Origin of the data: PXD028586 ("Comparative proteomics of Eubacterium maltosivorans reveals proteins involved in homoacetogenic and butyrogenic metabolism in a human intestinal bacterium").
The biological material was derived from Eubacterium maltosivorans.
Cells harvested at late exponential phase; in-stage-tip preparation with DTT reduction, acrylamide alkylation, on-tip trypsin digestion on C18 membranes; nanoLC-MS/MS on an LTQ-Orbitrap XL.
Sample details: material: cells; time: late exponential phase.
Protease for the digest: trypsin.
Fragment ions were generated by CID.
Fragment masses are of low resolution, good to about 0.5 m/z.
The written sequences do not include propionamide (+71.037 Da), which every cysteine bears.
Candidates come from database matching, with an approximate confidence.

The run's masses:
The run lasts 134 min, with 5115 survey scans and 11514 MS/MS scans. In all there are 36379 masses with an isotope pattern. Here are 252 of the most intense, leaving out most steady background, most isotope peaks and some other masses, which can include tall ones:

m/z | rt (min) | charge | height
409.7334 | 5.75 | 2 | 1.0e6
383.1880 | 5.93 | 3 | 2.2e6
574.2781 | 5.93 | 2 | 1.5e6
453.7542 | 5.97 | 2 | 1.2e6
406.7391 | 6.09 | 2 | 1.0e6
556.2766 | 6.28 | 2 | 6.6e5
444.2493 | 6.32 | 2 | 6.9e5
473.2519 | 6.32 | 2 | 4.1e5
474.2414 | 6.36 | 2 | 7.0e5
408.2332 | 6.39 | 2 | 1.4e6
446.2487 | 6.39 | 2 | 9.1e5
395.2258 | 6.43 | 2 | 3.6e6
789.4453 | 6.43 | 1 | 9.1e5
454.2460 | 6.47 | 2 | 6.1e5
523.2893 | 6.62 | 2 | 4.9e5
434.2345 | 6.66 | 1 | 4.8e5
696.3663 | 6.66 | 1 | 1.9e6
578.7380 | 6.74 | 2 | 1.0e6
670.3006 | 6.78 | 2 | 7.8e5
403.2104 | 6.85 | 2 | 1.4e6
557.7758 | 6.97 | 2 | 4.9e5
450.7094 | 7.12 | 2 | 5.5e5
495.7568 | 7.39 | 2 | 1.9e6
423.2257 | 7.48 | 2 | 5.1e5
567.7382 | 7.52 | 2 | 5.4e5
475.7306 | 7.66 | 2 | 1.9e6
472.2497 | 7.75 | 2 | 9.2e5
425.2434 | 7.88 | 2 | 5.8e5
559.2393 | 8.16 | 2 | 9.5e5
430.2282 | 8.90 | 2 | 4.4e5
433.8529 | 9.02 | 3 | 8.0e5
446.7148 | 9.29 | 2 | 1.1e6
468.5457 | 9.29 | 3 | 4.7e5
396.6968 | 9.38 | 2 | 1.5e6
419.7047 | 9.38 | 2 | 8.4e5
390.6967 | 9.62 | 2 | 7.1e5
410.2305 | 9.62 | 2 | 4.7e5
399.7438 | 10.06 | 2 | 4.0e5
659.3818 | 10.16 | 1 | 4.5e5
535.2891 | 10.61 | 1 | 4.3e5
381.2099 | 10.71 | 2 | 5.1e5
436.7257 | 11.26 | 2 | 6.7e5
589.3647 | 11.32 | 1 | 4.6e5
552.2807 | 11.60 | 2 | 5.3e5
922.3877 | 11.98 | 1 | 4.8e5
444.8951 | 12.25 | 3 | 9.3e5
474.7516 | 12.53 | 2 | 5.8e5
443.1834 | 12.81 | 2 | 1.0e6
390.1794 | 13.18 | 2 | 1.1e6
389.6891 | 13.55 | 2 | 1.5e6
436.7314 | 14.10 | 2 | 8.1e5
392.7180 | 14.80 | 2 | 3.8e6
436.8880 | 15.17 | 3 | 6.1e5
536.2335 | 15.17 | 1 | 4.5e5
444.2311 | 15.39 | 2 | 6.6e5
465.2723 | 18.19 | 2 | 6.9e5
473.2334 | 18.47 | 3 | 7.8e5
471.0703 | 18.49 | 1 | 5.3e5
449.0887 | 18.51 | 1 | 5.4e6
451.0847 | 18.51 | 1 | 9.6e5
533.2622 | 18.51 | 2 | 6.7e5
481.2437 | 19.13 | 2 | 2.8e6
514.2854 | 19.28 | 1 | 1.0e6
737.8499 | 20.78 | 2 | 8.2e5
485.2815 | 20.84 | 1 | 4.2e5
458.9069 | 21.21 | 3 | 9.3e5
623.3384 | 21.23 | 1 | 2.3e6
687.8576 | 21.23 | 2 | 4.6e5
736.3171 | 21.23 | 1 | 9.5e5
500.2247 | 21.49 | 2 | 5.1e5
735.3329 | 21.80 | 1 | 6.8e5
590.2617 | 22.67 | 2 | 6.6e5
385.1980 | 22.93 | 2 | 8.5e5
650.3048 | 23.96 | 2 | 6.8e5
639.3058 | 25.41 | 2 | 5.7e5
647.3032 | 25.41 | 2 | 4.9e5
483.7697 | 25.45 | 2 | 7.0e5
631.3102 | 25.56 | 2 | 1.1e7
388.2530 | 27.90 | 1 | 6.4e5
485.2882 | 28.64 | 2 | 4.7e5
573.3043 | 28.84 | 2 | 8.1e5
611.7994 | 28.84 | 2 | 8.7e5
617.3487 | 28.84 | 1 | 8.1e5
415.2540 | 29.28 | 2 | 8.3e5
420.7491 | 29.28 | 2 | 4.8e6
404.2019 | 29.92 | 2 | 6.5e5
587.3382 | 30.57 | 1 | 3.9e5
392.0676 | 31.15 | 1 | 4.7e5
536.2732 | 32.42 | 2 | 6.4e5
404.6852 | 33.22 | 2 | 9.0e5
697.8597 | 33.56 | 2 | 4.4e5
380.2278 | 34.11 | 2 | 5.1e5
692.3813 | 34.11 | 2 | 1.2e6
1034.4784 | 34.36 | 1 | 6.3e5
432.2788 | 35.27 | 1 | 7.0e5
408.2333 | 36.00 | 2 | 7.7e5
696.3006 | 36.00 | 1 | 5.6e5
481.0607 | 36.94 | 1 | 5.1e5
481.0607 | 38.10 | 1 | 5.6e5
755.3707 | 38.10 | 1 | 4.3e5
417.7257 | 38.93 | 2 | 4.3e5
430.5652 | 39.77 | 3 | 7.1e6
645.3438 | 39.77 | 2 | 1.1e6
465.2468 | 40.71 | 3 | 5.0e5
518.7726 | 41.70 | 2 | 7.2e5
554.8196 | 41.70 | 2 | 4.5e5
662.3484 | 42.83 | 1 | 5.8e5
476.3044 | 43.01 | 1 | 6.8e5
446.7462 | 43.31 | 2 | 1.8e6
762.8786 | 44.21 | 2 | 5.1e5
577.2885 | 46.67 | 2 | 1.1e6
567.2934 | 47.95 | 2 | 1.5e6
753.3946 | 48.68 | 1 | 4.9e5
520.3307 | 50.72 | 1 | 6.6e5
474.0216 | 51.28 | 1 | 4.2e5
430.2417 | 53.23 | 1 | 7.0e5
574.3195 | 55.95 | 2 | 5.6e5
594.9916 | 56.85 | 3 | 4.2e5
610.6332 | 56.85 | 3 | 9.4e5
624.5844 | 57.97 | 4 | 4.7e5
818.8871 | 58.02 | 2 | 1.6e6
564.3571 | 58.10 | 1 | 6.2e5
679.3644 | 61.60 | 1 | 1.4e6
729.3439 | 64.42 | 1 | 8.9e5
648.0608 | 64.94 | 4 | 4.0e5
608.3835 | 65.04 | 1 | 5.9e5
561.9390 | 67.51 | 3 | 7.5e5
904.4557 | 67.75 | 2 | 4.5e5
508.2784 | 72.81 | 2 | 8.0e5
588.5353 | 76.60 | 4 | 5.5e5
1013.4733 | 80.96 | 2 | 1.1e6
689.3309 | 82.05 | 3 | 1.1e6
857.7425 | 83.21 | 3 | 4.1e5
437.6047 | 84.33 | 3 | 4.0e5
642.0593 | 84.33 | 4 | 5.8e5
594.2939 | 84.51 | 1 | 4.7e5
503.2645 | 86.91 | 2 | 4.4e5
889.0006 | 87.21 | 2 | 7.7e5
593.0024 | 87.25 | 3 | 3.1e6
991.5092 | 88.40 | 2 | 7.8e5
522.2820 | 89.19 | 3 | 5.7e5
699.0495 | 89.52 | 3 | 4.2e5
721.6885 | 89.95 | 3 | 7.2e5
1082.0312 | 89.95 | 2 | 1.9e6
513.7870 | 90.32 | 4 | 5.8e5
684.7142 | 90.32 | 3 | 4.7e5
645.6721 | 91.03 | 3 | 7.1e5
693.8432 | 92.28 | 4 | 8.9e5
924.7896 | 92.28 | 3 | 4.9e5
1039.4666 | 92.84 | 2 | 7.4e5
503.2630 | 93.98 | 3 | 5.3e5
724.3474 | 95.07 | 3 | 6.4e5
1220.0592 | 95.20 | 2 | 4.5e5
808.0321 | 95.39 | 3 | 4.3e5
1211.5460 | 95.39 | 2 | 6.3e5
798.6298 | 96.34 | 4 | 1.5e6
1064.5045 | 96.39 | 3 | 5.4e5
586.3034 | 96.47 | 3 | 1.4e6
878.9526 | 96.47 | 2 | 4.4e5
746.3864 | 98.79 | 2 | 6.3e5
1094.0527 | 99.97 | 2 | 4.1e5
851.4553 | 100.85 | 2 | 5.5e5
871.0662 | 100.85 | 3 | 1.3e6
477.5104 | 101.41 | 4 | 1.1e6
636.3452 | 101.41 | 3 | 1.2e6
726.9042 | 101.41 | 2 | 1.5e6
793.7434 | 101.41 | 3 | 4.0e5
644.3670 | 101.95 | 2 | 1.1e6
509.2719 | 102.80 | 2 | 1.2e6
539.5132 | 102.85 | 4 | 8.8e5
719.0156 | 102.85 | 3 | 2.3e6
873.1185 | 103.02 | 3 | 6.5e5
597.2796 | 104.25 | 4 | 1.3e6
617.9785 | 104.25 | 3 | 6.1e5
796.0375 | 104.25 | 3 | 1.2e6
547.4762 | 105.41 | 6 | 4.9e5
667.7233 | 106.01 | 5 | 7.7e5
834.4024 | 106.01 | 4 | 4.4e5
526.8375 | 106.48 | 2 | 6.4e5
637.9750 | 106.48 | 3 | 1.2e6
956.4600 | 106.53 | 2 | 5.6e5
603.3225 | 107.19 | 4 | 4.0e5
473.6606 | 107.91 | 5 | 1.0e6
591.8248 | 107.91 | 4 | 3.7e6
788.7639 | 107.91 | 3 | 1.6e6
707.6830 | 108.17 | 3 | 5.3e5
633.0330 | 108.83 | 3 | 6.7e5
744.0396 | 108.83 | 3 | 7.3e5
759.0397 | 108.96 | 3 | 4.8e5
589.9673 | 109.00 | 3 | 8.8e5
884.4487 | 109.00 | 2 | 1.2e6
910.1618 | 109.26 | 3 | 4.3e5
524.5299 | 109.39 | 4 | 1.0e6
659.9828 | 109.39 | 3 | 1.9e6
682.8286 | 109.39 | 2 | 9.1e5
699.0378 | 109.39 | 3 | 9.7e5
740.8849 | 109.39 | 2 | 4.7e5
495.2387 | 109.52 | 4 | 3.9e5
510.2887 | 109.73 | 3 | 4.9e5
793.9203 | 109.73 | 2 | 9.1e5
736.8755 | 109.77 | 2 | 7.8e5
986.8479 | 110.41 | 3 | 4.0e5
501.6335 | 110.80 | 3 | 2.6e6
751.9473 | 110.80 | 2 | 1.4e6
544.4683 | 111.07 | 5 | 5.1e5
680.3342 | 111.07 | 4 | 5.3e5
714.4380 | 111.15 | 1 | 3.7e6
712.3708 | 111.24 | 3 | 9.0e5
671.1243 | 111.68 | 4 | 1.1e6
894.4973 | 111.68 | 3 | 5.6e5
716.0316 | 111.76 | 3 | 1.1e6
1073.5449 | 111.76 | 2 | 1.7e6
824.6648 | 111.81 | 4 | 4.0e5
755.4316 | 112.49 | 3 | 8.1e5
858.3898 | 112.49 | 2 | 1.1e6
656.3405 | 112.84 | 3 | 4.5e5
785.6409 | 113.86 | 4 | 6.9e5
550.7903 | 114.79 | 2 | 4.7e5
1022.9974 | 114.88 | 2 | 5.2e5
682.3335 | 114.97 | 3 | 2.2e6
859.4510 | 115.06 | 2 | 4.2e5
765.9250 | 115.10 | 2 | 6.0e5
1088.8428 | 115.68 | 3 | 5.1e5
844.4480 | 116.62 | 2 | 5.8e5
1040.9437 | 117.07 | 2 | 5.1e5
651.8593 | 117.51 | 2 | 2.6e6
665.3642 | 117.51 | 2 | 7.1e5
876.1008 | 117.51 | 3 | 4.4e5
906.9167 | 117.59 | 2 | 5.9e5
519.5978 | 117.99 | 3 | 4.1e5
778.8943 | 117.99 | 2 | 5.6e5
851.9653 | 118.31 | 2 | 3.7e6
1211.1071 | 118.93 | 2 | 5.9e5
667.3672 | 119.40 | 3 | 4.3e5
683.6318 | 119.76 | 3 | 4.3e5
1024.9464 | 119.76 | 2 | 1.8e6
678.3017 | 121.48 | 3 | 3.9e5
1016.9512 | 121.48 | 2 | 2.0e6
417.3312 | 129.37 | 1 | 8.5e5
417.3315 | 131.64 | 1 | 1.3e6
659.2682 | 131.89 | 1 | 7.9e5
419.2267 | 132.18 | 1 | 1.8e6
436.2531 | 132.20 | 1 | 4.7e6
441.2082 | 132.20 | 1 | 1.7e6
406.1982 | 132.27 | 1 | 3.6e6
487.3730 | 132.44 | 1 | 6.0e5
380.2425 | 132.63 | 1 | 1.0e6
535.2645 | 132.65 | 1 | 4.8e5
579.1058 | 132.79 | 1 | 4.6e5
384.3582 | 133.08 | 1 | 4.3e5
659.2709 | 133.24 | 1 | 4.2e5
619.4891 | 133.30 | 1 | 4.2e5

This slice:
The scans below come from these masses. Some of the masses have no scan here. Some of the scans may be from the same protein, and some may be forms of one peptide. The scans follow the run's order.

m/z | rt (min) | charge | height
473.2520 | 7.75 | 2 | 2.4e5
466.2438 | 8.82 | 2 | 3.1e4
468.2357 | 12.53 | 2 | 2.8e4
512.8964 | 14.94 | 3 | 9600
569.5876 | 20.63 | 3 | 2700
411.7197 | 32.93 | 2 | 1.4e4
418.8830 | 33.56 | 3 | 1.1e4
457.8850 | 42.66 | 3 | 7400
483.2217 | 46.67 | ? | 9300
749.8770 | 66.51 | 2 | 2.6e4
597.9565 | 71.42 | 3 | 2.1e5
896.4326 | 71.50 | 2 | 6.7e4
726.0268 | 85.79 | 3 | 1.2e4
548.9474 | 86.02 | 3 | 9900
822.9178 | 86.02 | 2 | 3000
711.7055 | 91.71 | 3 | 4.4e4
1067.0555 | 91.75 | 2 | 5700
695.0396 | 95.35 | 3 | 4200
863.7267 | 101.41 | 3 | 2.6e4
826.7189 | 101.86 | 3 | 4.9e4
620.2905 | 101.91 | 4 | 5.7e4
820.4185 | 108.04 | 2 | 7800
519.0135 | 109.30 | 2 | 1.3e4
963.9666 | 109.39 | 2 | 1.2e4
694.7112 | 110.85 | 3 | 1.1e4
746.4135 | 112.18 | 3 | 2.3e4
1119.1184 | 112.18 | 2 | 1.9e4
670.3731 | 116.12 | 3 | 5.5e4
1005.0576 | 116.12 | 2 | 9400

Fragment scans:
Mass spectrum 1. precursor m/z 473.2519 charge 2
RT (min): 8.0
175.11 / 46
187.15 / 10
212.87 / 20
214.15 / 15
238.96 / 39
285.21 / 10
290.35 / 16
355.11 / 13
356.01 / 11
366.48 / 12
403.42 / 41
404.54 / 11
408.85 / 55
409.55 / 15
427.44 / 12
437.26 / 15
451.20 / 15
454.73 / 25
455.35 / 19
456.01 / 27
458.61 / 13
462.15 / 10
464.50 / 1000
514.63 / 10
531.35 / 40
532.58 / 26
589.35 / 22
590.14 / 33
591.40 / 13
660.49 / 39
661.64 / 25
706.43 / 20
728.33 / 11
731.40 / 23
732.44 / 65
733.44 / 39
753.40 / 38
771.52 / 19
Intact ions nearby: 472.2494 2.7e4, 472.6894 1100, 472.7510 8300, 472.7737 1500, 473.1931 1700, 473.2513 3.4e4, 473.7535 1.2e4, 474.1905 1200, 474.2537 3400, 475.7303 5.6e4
Fragment assignments: y1+ at 175.11, y3+ at 403.42, y4+ at 531.35, y5+ at 660.49, y7++ at 408.85, b7-H2O+ at 753.40, p-H2O++ at 464.50, y3+ 13C at 404.54
Possible identities:
1. EGVEKIDR, probability 95%

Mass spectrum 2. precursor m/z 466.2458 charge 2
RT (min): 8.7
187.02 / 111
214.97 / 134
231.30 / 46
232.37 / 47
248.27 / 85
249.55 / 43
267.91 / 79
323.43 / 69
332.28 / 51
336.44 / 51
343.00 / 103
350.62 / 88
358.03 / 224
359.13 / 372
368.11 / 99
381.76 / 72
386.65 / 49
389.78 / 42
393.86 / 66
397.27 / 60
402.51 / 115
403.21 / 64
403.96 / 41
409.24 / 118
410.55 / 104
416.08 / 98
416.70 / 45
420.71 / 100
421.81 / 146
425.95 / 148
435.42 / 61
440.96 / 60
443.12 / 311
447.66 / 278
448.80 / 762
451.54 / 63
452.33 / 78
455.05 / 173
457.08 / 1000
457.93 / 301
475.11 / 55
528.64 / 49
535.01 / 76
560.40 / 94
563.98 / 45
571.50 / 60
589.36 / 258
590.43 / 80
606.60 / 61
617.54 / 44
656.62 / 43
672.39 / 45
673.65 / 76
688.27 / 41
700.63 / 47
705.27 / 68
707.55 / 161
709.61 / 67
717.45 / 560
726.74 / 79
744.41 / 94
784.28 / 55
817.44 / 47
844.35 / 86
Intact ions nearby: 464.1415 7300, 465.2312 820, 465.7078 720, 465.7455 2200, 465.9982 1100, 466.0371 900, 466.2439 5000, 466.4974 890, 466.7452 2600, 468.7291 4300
Fragment assignments: y4+ at 475.11, y5+ at 589.36, y6+ at 717.45, y6++ at 359.13, b2+ at 214.97, b3+ at 343.00, b6+ at 672.39, a2+ at 187.02, y5+ 13C at 590.43
Possible identities:
1. DVQNTNLK, probability 90%

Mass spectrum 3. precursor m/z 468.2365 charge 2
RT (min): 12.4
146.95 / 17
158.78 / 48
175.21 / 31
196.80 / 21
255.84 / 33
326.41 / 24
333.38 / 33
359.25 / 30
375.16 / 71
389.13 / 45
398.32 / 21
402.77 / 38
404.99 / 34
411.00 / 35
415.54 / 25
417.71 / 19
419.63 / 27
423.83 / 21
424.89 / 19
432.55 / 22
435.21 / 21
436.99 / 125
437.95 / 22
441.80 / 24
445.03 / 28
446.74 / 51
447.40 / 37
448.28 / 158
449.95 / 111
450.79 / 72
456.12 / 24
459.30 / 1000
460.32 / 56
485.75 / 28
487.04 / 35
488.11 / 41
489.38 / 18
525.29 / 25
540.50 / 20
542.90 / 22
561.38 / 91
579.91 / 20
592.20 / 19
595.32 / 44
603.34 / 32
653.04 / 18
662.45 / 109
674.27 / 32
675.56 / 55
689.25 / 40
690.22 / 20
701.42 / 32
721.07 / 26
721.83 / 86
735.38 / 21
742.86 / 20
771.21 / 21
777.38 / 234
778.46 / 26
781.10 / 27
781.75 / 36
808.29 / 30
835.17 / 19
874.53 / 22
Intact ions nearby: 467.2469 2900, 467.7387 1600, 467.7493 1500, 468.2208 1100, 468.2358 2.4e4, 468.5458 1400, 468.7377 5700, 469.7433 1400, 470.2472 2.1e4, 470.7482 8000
Fragment assignments: y4+ at 448.28, y5+ at 561.38, y6+ at 662.45, y7+ at 777.38, b4+ at 375.16, b6+ at 603.34, p-H2O++ at 459.30, y7+ 13C at 778.46
Possible identities:
1. ASDTIDSVK, probability 99%

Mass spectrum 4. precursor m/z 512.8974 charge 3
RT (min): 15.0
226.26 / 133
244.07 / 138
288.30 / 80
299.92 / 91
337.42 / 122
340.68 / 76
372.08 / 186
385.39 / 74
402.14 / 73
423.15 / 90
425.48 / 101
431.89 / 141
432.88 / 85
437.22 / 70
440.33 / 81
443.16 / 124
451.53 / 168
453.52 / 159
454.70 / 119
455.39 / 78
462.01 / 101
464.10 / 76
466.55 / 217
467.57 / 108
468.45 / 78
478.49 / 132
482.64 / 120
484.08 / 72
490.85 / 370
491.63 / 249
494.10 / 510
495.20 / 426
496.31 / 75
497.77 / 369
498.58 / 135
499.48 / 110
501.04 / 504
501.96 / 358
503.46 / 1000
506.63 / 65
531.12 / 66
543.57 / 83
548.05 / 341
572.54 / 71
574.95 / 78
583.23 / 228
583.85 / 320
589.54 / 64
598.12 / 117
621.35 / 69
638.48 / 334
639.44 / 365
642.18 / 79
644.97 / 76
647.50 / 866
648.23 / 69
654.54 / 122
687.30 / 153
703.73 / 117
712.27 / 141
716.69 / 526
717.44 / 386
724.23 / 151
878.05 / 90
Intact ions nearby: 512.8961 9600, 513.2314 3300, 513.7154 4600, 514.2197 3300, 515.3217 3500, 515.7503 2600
Fragment assignments: y7++ at 402.14, y10++ at 548.05, y11++ at 583.23, y12++ at 647.50, y13++ at 712.27, b2+ at 244.07, b3+ at 372.08, b4+ at 443.16, b12++ at 638.48, b8-H2O++ at 440.33
Possible identities:
1. NEQAGPHYASGYSR, probability 50%
2. something unlisted, probability 50%

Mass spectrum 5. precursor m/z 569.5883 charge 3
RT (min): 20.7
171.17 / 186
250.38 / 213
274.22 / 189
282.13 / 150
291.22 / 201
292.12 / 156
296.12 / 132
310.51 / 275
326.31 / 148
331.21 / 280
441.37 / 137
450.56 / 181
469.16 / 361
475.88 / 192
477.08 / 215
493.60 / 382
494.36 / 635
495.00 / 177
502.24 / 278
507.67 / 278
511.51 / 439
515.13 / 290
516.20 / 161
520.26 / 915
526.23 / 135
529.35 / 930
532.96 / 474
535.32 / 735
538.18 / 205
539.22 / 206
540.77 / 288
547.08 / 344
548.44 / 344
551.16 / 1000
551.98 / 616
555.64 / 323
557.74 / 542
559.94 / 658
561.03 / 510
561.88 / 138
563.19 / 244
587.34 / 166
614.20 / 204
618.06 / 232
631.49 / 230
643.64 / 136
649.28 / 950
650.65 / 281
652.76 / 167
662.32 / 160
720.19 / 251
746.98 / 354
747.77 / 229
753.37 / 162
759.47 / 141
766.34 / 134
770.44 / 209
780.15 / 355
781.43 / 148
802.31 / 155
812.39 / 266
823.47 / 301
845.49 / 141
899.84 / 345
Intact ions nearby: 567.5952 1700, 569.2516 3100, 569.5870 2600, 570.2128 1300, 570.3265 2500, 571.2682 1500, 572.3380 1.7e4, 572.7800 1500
Fragment assignments: y6+ at 649.28, y7+ at 720.19, y9++ at 469.16, b7+ at 770.44, b8++ at 450.56, b9++ at 493.60, b10++ at 529.35, b15++ at 780.15, b8-H2O++ at 441.37
Possible identities:
1. DSSHTIEESADSVNSK picked at isotope +1, probability 40%
2. something unlisted, probability 60%

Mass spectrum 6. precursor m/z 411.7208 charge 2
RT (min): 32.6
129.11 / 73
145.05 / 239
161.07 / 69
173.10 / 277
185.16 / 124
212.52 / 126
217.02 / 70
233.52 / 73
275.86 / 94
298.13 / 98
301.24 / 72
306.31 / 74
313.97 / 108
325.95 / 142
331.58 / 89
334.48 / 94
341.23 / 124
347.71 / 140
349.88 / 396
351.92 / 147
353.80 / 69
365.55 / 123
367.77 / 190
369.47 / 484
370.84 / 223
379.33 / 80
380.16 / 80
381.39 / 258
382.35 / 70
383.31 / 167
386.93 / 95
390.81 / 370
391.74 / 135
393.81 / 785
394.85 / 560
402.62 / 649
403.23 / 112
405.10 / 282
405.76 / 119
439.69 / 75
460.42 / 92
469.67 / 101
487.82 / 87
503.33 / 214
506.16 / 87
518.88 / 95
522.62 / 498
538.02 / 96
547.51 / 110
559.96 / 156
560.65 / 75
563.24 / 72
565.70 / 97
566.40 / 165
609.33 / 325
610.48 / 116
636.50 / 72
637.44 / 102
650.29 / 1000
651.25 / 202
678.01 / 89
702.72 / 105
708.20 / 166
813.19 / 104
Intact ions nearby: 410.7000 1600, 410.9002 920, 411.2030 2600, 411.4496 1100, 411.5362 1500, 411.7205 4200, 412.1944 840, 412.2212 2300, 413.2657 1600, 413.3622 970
Fragment assignments: y5+ at 503.33, y6+ at 650.29, y6++ at 325.95, b2+ at 173.10, y1-H2O+ at 129.11, a2+ at 145.05, p-H2O++ at 402.62, y6+ 13C at 651.25
Possible identities:
1. TAFGIGEK, probability 75%
2. something unlisted, probability 25%

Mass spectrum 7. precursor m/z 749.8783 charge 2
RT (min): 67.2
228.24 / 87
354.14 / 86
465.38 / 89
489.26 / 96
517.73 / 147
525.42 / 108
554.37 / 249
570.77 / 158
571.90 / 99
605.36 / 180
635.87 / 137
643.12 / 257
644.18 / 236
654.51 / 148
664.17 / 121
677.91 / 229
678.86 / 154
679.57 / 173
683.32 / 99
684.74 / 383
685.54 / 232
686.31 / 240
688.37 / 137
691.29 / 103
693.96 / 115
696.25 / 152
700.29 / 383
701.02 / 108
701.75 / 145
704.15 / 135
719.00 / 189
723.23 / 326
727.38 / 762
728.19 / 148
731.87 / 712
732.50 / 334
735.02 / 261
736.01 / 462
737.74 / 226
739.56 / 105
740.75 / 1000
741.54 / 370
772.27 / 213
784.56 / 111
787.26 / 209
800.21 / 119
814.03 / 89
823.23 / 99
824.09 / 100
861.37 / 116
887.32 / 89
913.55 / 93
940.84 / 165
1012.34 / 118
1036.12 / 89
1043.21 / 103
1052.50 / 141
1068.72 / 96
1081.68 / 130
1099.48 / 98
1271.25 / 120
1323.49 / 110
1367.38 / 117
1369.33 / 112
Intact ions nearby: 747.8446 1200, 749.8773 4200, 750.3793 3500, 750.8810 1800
Fragment assignments: y7+ at 727.38, b2+ at 228.24, b7+ at 772.27, b10+ at 1081.68, p-H2O++ at 740.75, y7+ 13C at 728.19
Possible identities:
1. NIDDTNVPIVGDAR, probability 90%

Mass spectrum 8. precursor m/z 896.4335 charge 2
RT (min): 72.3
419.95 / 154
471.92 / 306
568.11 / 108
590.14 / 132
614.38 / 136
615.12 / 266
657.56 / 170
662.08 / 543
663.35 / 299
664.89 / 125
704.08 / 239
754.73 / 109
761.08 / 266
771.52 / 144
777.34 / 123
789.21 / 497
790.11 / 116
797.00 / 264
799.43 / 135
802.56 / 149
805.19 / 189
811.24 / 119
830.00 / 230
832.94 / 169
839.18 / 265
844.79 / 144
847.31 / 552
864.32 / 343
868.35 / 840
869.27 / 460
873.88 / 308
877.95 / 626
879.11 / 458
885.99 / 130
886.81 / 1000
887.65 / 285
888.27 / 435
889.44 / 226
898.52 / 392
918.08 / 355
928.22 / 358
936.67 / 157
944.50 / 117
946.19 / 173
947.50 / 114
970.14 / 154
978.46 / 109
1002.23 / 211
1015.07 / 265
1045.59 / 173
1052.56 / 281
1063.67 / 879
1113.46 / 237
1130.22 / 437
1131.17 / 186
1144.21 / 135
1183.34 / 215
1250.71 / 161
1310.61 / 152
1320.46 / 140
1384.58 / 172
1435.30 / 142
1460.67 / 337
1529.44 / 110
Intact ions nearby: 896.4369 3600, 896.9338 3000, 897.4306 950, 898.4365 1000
Fragment assignments: y6+ at 662.08, y8+ at 864.32, y13+ at 1320.46, y14+ at 1435.30, y16++ at 789.21, b5+ at 471.92, b10+ at 928.22, b12+ at 1130.22, b9-H2O+ at 839.18, b16-NH3+ at 1529.44, p-NH3++ at 888.27, b12+ 13C at 1131.17
Possible identities:
1. DVAADAADKASDTIDSVK, probability 99%

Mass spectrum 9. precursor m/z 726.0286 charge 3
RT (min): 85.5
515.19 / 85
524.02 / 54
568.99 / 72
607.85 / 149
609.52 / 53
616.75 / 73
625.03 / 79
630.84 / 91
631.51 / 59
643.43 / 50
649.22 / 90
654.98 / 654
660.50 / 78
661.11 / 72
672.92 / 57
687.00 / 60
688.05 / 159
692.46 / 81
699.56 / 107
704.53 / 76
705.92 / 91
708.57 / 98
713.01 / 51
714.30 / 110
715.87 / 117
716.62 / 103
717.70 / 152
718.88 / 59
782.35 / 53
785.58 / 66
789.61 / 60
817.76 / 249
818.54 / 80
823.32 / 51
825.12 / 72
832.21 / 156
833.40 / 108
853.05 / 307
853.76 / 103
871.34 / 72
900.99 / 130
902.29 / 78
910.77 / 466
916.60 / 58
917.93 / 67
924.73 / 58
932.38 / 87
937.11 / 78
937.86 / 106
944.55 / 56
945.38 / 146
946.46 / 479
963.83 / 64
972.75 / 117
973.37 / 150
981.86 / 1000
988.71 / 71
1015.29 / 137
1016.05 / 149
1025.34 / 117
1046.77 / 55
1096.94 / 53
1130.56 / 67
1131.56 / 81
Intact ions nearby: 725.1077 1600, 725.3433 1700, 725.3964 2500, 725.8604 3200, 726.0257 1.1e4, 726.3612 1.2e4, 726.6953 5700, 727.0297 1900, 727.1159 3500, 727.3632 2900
Fragment assignments: y8+ at 832.21, y9+ at 945.38, y16++ at 817.76, y17++ at 853.05, y18++ at 910.77, y19++ at 946.46, y20++ at 981.86, y20+++ at 654.98, b14++ at 672.92, b17++ at 823.32, b19++ at 944.55, b11+ or b21++ at 1015.29, y8+ 13C at 833.40
Possible identities:
1. DVAADAADKASDTIDSVKNAAK, probability 99%

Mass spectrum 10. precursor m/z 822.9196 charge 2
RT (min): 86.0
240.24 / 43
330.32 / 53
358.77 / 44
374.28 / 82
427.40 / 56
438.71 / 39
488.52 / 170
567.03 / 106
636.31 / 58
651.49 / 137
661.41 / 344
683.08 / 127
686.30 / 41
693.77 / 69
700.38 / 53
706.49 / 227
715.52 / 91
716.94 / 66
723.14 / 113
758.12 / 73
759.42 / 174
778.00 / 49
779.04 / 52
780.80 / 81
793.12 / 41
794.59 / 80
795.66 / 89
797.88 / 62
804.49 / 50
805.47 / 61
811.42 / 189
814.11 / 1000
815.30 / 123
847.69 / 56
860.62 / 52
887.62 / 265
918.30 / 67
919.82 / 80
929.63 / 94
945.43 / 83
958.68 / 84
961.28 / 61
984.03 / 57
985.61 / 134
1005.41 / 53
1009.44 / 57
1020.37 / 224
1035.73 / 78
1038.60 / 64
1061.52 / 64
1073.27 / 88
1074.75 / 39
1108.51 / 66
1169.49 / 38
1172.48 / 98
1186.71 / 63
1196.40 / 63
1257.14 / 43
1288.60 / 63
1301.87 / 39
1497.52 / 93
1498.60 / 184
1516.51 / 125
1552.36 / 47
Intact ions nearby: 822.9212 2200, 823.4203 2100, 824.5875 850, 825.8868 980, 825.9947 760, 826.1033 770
Fragment assignments: y6+ at 661.41, y8+ at 887.62, y9+ at 958.68, y11+ at 1186.71, y13++ at 723.14, b3+ at 330.32, b14+ at 1498.60, p-H2O++ at 814.11
Possible identities:
1. EAEELDALIAEEGKK, probability 99%

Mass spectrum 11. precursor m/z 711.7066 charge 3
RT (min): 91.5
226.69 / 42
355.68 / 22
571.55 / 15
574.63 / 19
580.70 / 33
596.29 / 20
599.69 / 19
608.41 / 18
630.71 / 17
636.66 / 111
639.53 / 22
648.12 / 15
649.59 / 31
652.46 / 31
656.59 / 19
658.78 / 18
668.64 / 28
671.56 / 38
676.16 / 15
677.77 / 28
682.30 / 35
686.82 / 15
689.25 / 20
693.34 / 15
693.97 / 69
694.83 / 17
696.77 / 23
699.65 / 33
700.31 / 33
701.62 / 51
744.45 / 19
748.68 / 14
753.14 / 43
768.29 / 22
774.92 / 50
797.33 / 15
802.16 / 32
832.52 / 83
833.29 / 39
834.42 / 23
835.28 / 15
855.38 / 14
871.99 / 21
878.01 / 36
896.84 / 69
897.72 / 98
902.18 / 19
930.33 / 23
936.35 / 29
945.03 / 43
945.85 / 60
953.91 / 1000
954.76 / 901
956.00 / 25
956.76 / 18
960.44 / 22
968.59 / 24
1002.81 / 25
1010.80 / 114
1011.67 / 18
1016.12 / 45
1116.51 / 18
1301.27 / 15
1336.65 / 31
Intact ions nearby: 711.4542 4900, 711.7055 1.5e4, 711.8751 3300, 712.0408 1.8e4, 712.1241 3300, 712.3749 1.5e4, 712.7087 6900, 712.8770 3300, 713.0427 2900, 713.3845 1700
Fragment assignments: y14++ at 774.92, y15++ at 832.52, y17++ at 953.91, y17+++ at 636.66, y18++ at 1010.80
Possible identities:
1. LINEDNASEFKEGDILVVK, probability 99%

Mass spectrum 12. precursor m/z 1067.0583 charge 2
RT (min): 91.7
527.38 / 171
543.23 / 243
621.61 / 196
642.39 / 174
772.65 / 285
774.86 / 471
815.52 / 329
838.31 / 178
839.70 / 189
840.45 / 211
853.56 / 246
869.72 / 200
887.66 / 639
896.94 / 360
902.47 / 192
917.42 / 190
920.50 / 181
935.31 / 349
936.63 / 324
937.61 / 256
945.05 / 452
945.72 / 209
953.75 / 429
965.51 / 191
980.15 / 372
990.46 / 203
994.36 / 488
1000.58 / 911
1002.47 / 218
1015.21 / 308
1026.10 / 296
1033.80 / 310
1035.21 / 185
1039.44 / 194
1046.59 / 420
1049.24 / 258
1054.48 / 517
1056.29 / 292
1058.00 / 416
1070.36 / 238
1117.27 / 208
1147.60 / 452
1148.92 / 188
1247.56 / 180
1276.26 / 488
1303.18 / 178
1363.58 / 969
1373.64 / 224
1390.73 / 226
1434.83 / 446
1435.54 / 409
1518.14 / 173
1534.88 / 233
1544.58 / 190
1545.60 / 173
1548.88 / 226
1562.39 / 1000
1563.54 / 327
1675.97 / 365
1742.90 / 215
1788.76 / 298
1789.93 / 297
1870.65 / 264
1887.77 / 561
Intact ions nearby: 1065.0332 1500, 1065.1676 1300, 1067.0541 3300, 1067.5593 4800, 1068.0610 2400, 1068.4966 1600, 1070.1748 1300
Fragment assignments: y9+ at 1000.58, y10+ at 1147.60, y11+ at 1276.26, y12+ at 1363.58, y13+ at 1434.83, y14+ at 1548.88, y14++ at 774.86, y16++ at 896.94, y17++ at 953.75, b12+ at 1390.73, b14+ at 1562.39, b15++ at 838.31, b16+ at 1788.76, b17+ at 1887.77, b8-NH3+ at 840.45, b12-NH3+ at 1373.64, b14-H2O+ at 1544.58, p-H2O++ at 1058.00, b14+ 13C at 1563.54, b16+ 13C at 1789.93
Possible identities:
1. LINEDNASEFKEGDILVVK, probability 99%

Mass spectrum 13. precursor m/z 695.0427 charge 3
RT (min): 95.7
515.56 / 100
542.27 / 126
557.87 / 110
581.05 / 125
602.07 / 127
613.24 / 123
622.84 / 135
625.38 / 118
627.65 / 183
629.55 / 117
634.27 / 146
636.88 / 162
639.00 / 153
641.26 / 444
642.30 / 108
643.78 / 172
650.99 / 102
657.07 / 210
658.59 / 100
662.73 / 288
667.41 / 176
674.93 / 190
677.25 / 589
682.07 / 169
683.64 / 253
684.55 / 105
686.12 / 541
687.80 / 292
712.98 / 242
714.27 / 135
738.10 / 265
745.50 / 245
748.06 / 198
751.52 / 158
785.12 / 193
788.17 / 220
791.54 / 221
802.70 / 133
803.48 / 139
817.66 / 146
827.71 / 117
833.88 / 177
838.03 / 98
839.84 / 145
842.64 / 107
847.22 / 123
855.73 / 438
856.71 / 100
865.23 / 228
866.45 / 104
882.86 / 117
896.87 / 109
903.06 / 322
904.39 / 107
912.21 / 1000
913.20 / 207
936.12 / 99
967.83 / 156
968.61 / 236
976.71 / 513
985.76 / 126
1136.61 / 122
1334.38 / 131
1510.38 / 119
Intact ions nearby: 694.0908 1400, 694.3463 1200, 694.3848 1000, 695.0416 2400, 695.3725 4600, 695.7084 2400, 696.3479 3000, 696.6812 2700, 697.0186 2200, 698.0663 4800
Fragment assignments: y13++ at 748.06, y15++ at 855.73, y16++ at 912.21, y17++ at 976.71, b7+ at 803.48, y16-H2O++ at 903.06, b11++ or y11++ at 641.26
Possible identities:
1. MELSQLTVHEIN[Deamidated]GLIEKK, probability 50%
2. something unlisted, probability 50%

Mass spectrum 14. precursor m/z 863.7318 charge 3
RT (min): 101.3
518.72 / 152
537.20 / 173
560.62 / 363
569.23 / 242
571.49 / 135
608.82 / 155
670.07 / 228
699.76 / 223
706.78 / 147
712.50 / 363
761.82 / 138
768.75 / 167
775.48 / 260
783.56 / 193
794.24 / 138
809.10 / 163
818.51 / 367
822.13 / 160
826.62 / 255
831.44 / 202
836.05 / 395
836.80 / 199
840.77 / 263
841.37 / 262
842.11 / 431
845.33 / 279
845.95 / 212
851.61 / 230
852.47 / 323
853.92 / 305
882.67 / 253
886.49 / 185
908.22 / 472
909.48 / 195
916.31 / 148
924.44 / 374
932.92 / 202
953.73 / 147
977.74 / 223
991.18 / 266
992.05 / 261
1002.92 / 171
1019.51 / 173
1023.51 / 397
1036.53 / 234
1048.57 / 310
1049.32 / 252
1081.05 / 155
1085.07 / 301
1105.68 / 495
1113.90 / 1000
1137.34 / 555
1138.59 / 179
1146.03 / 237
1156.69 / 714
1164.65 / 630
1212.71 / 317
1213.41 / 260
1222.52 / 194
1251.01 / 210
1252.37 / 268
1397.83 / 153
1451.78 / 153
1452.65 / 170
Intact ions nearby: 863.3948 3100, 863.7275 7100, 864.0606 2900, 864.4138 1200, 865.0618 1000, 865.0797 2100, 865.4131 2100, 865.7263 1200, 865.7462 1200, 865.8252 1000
Fragment assignments: y7+ at 794.24, y8+ at 908.22, y9+ at 1036.53, y10+ at 1137.34, y13+ at 1452.65, y20++ at 1138.59, b12++ at 670.07, b13+ at 1451.78, b15++ at 840.77, b18++ at 991.18, b19++ at 1048.57, b20++ at 1113.90, b21++ at 1164.65, b17-H2O++ at 924.44, b22-H2O++ at 1212.71, y10++ or b10++ at 569.23, b9-H2O+ or y9-NH3+ at 1019.51
Possible identities:
1. AQIHNIMDNVDSITQNADDMTNK picked at isotope +1, probability 85%
2. something unlisted, probability 15%

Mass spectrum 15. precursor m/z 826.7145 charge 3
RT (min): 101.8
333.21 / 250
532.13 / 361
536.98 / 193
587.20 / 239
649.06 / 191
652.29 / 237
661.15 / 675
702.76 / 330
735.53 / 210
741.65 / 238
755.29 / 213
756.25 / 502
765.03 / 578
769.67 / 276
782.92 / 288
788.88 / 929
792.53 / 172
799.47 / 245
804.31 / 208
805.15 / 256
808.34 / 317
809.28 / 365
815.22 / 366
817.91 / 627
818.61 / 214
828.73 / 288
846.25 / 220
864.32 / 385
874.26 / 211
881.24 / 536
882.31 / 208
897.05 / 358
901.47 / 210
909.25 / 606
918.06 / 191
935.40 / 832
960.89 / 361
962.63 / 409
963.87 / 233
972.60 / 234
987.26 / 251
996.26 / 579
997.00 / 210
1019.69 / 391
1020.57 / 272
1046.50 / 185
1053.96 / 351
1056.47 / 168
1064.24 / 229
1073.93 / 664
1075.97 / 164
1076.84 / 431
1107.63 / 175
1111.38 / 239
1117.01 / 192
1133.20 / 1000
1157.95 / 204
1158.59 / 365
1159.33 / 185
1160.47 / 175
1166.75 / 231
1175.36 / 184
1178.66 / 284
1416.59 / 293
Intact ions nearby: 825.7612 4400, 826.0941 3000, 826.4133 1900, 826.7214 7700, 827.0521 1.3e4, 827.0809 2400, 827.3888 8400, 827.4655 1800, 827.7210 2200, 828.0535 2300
Fragment assignments: y3+ at 333.21, y8+ at 864.32, y9+ at 935.40, y11+ at 1178.66, y13++ at 661.15, y19++ at 960.89, y20++ at 996.26, y21++ at 1053.96, y21+++ at 702.76, y22++ at 1111.38, y23+++ at 765.03, b9+ at 901.47, b12+ at 1158.59, b17++ at 808.34, b19++ at 909.25, b22++ at 1073.93, b23++ at 1117.01, b24++ at 1166.75, y10-NH3+ at 1046.50
Possible identities:
1. DAADDAKDVAADAADKASDTIDSVK, probability 99%

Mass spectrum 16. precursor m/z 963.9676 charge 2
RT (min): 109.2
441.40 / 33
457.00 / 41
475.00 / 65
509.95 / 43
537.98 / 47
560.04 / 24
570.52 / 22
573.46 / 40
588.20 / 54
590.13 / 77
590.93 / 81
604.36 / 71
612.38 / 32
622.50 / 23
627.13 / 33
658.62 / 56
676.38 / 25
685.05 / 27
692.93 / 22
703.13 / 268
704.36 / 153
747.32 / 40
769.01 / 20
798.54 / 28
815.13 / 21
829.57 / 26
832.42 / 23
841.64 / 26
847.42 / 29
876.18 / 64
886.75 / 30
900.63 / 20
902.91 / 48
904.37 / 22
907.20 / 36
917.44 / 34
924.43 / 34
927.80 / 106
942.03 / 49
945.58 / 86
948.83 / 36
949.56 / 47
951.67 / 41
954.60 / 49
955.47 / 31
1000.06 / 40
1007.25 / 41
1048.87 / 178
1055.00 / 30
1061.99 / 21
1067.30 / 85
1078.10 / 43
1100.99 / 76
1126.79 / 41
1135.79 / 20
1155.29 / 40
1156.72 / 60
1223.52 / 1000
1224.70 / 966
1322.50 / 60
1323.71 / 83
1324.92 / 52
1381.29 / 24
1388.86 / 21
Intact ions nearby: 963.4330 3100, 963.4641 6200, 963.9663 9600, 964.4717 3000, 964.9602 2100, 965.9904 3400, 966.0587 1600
Fragment assignments: y10+ at 1223.52, y11+ at 1322.50, b5+ at 604.36, b6+ at 703.13, y10+ 13C at 1224.70
Possible identities:
1. ILDDFVPPYNAEVYDR picked at isotope +1, probability 40%
2. something unlisted, probability 60%

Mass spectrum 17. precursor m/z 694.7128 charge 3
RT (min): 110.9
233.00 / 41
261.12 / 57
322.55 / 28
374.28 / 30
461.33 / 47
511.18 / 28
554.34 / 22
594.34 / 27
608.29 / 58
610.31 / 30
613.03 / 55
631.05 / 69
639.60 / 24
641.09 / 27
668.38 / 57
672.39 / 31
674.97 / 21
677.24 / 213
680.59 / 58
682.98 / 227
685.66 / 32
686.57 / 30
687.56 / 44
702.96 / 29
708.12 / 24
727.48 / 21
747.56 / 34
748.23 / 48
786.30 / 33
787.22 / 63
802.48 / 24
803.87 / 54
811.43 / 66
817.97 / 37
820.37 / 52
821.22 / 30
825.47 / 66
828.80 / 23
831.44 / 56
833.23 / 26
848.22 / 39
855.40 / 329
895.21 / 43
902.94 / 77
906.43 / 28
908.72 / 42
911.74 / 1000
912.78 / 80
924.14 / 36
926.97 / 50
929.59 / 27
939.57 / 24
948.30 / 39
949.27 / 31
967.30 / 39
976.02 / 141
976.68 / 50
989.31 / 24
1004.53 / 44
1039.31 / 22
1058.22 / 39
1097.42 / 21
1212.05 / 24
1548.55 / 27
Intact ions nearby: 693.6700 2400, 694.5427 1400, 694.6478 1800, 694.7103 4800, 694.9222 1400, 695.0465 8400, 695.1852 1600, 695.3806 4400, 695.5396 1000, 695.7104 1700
Fragment assignments: y6+ at 687.56, y13++ at 747.56, y15++ at 855.40, y16++ at 911.74, y17++ at 976.02, b2+ at 261.12, b3+ at 374.28, b4+ at 461.33
Possible identities:
1. MELSQLTVHEINGLIEKK, probability 99%

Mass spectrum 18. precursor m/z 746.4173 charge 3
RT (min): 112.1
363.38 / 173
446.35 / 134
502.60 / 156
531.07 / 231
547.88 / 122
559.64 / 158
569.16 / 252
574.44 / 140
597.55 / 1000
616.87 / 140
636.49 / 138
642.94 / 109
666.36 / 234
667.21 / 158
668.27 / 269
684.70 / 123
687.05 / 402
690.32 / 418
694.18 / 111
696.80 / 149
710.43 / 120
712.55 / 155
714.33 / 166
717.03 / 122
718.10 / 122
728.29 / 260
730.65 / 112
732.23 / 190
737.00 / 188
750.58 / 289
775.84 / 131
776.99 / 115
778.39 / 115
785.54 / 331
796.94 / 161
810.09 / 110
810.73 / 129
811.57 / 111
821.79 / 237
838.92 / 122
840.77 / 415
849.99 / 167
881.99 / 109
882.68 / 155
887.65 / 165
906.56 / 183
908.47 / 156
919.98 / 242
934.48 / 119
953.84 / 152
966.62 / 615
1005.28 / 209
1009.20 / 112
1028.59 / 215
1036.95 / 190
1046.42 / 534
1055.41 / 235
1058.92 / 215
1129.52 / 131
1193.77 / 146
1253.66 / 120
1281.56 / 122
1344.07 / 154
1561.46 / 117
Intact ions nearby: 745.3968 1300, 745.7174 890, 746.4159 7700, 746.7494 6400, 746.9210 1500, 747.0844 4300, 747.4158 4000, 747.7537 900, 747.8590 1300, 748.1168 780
Fragment assignments: y12++ at 636.49, y14++ at 714.33, y16++ at 785.54, y19++ at 919.98, b6+ at 569.16, b7+ at 668.27, b11+ at 966.62, b22++ at 1046.42, b22-H2O++ at 1036.95
Possible identities:
1. IGDLAVVAAGVPLGVQGNTNMIK, probability 90%

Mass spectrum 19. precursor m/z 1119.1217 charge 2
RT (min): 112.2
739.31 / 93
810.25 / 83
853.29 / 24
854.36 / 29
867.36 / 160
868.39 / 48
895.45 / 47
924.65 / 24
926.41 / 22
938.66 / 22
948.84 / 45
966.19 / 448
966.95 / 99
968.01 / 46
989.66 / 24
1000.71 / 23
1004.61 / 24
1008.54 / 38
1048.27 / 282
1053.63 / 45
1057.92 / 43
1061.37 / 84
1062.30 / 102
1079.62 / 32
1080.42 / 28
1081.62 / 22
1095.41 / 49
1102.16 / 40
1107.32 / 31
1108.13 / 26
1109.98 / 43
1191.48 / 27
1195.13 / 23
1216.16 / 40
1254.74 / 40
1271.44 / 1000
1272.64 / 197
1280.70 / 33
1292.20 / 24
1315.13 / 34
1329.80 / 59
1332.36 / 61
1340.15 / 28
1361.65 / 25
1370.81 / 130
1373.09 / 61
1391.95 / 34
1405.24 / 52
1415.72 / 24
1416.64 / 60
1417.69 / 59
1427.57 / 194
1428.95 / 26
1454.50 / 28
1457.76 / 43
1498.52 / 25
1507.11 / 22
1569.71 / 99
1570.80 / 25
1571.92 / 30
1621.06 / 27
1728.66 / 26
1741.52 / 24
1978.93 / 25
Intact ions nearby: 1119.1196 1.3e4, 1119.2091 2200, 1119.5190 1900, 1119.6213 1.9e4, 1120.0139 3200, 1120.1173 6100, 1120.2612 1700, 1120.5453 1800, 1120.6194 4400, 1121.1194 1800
Fragment assignments: y10+ at 1061.37, y12+ at 1271.44, y13+ at 1370.81, y14+ at 1427.57, y15+ at 1498.52, y16+ at 1569.71, y22++ at 1062.30, b8+ at 739.31, b9+ at 810.25, b10+ at 867.36, b11+ at 966.19, p-H2O++ at 1109.98, b10+ 13C at 868.39, y12+ 13C at 1272.64, y16+ 13C at 1570.80
Possible identities:
1. IGDLAVVAAGVPLGVQGNTNMIK, probability 90%

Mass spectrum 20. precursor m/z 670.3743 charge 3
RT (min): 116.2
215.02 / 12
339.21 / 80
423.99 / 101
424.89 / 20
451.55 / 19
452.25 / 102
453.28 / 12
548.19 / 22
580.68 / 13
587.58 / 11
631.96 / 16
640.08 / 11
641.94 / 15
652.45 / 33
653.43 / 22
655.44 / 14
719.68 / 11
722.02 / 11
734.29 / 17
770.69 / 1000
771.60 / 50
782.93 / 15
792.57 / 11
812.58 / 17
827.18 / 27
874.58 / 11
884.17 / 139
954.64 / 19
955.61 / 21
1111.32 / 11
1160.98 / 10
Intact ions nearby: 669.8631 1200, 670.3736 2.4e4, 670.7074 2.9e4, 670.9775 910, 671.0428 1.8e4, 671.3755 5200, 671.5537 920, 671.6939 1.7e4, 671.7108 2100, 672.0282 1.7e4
Fragment assignments: y14++ at 770.69, y15++ at 827.18, y16++ at 884.17, b10++ at 548.19, b3-H2O+ at 339.21, b4-H2O+ at 452.25, b4-H2O+ 13C at 453.28
Possible identities:
1. ELNIPVALMLDTKGPEIR, probability 90%

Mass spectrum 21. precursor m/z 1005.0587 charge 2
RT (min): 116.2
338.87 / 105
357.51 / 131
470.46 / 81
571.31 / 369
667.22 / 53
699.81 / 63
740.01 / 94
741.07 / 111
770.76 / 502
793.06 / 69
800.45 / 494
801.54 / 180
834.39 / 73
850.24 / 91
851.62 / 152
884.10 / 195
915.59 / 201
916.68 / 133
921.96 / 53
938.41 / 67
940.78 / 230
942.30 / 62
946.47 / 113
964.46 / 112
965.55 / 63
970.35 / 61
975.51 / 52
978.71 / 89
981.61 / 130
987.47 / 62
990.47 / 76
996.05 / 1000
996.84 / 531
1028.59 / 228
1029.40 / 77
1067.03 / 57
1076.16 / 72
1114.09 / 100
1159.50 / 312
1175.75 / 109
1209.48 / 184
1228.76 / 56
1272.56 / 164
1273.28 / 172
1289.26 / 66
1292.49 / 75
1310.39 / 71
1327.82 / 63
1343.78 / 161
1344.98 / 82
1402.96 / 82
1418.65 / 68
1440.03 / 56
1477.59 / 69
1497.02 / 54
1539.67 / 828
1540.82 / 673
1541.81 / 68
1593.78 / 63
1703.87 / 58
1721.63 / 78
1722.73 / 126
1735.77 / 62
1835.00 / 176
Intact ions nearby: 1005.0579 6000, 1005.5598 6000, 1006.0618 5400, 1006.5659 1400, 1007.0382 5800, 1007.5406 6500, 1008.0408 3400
Fragment assignments: y5+ at 571.31, y7+ at 800.45, y8+ at 915.59, y9+ at 1028.59, y10+ at 1159.50, y11+ at 1272.56, y12+ at 1343.78, y14+ at 1539.67, y14++ at 770.76, y16++ at 884.10, y17++ at 940.78, b4+ at 470.46, b8+ at 850.24, b9+ at 981.61, b11+ at 1209.48, b17+ at 1835.00, b9-NH3+ at 964.46, b12-H2O+ at 1292.49, b16-H2O+ at 1703.87, p-H2O++ at 996.05, y7+ 13C at 801.54, y8+ 13C at 916.68, b9-NH3+ 13C at 965.55, y9+ 13C at 1029.40, y12+ 13C at 1344.98, y14+ 13C at 1540.82
Possible identities:
1. ELNIPVALMLDTKGPEIR, probability 99%

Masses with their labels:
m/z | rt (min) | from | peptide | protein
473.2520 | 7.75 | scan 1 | EGVEKIDR | pyk
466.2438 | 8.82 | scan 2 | DVQNTNLK | ilvB
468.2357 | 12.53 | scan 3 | ASDTIDSVK | YtxH domain-containing protein (A0A4P9CBE9)
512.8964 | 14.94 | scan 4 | NEQAGPHYASGYSR (uncertain) | ilvB, if the peptide is right
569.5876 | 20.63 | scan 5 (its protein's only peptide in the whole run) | DSSHTIEESADSVNSK picked at isotope +1 (only a guess) | DUF5067 domain-containing protein (A0A4P9C648), if the peptide is right (rests on one peptide)
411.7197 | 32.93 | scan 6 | TAFGIGEK (uncertain) | gatA, if the peptide is right
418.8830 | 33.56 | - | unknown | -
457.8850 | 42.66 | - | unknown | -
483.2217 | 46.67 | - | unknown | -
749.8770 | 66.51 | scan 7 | NIDDTNVPIVGDAR | ilvB
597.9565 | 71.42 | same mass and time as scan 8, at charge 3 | DVAADAADKASDTIDSVK | YtxH domain-containing protein (A0A4P9CBE9)
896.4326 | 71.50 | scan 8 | DVAADAADKASDTIDSVK | YtxH domain-containing protein (A0A4P9CBE9)
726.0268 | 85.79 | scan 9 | DVAADAADKASDTIDSVKNAAK | YtxH domain-containing protein (A0A4P9CBE9)
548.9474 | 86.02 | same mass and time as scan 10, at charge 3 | EAEELDALIAEEGKK | gatA
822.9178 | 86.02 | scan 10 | EAEELDALIAEEGKK | gatA
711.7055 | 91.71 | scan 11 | LINEDNASEFKEGDILVVK | pyk
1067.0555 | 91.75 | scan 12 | LINEDNASEFKEGDILVVK | pyk
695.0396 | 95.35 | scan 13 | MELSQLTVHEIN[Deamidated]GLIEKK (uncertain) | gatA, if the peptide is right
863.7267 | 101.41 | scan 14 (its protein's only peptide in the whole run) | AQIHNIMDNVDSITQNADDMTNK picked at isotope +1 | DUF948 domain-containing protein (A0A4P9CDC9) (rests on one peptide)
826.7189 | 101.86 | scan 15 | DAADDAKDVAADAADKASDTIDSVK | YtxH domain-containing protein (A0A4P9CBE9)
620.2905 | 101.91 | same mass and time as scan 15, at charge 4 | DAADDAKDVAADAADKASDTIDSVK | YtxH domain-containing protein (A0A4P9CBE9)
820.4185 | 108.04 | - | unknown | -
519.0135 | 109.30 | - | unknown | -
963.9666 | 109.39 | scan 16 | ILDDFVPPYNAEVYDR picked at isotope +1 (only a guess) | gatA, if the peptide is right
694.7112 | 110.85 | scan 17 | MELSQLTVHEINGLIEKK | gatA
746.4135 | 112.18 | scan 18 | IGDLAVVAAGVPLGVQGNTNMIK | pyk
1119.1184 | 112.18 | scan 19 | IGDLAVVAAGVPLGVQGNTNMIK | pyk
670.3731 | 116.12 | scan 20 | ELNIPVALMLDTKGPEIR | pyk
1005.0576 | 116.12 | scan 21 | ELNIPVALMLDTKGPEIR | pyk

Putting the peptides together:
- Scans 1, 11, 12, 18, 19, 20 and 21: 4 peptides of Pyruvate kinase (pyk, A0A4P9C721). These scans cover residues 56-73, 223-230, 443-465 and 490-508 of its 580 residues.
- Scans 2 and 7: 2 peptides of Acetolactate synthase (ilvB, A0A4P9CD69). These scans cover residues 160-167 and 308-321 of its 545 residues. Scan 4 may belong here too.
- Scans 3, 8, 9 and 15: 4 peptides of YtxH domain-containing protein (CPZ25_016915, A0A4P9CBE9). These scans cover residues 128-156 of its 161 residues.
- Scans 10 and 17: 2 peptides of Glutamyl-tRNA(Gln) amidotransferase subunit A (gatA, A0A4P9CEA7). These scans cover residues 1-18 and 54-68 of its 487 residues. Scans 6, 13 and 16 may belong here too.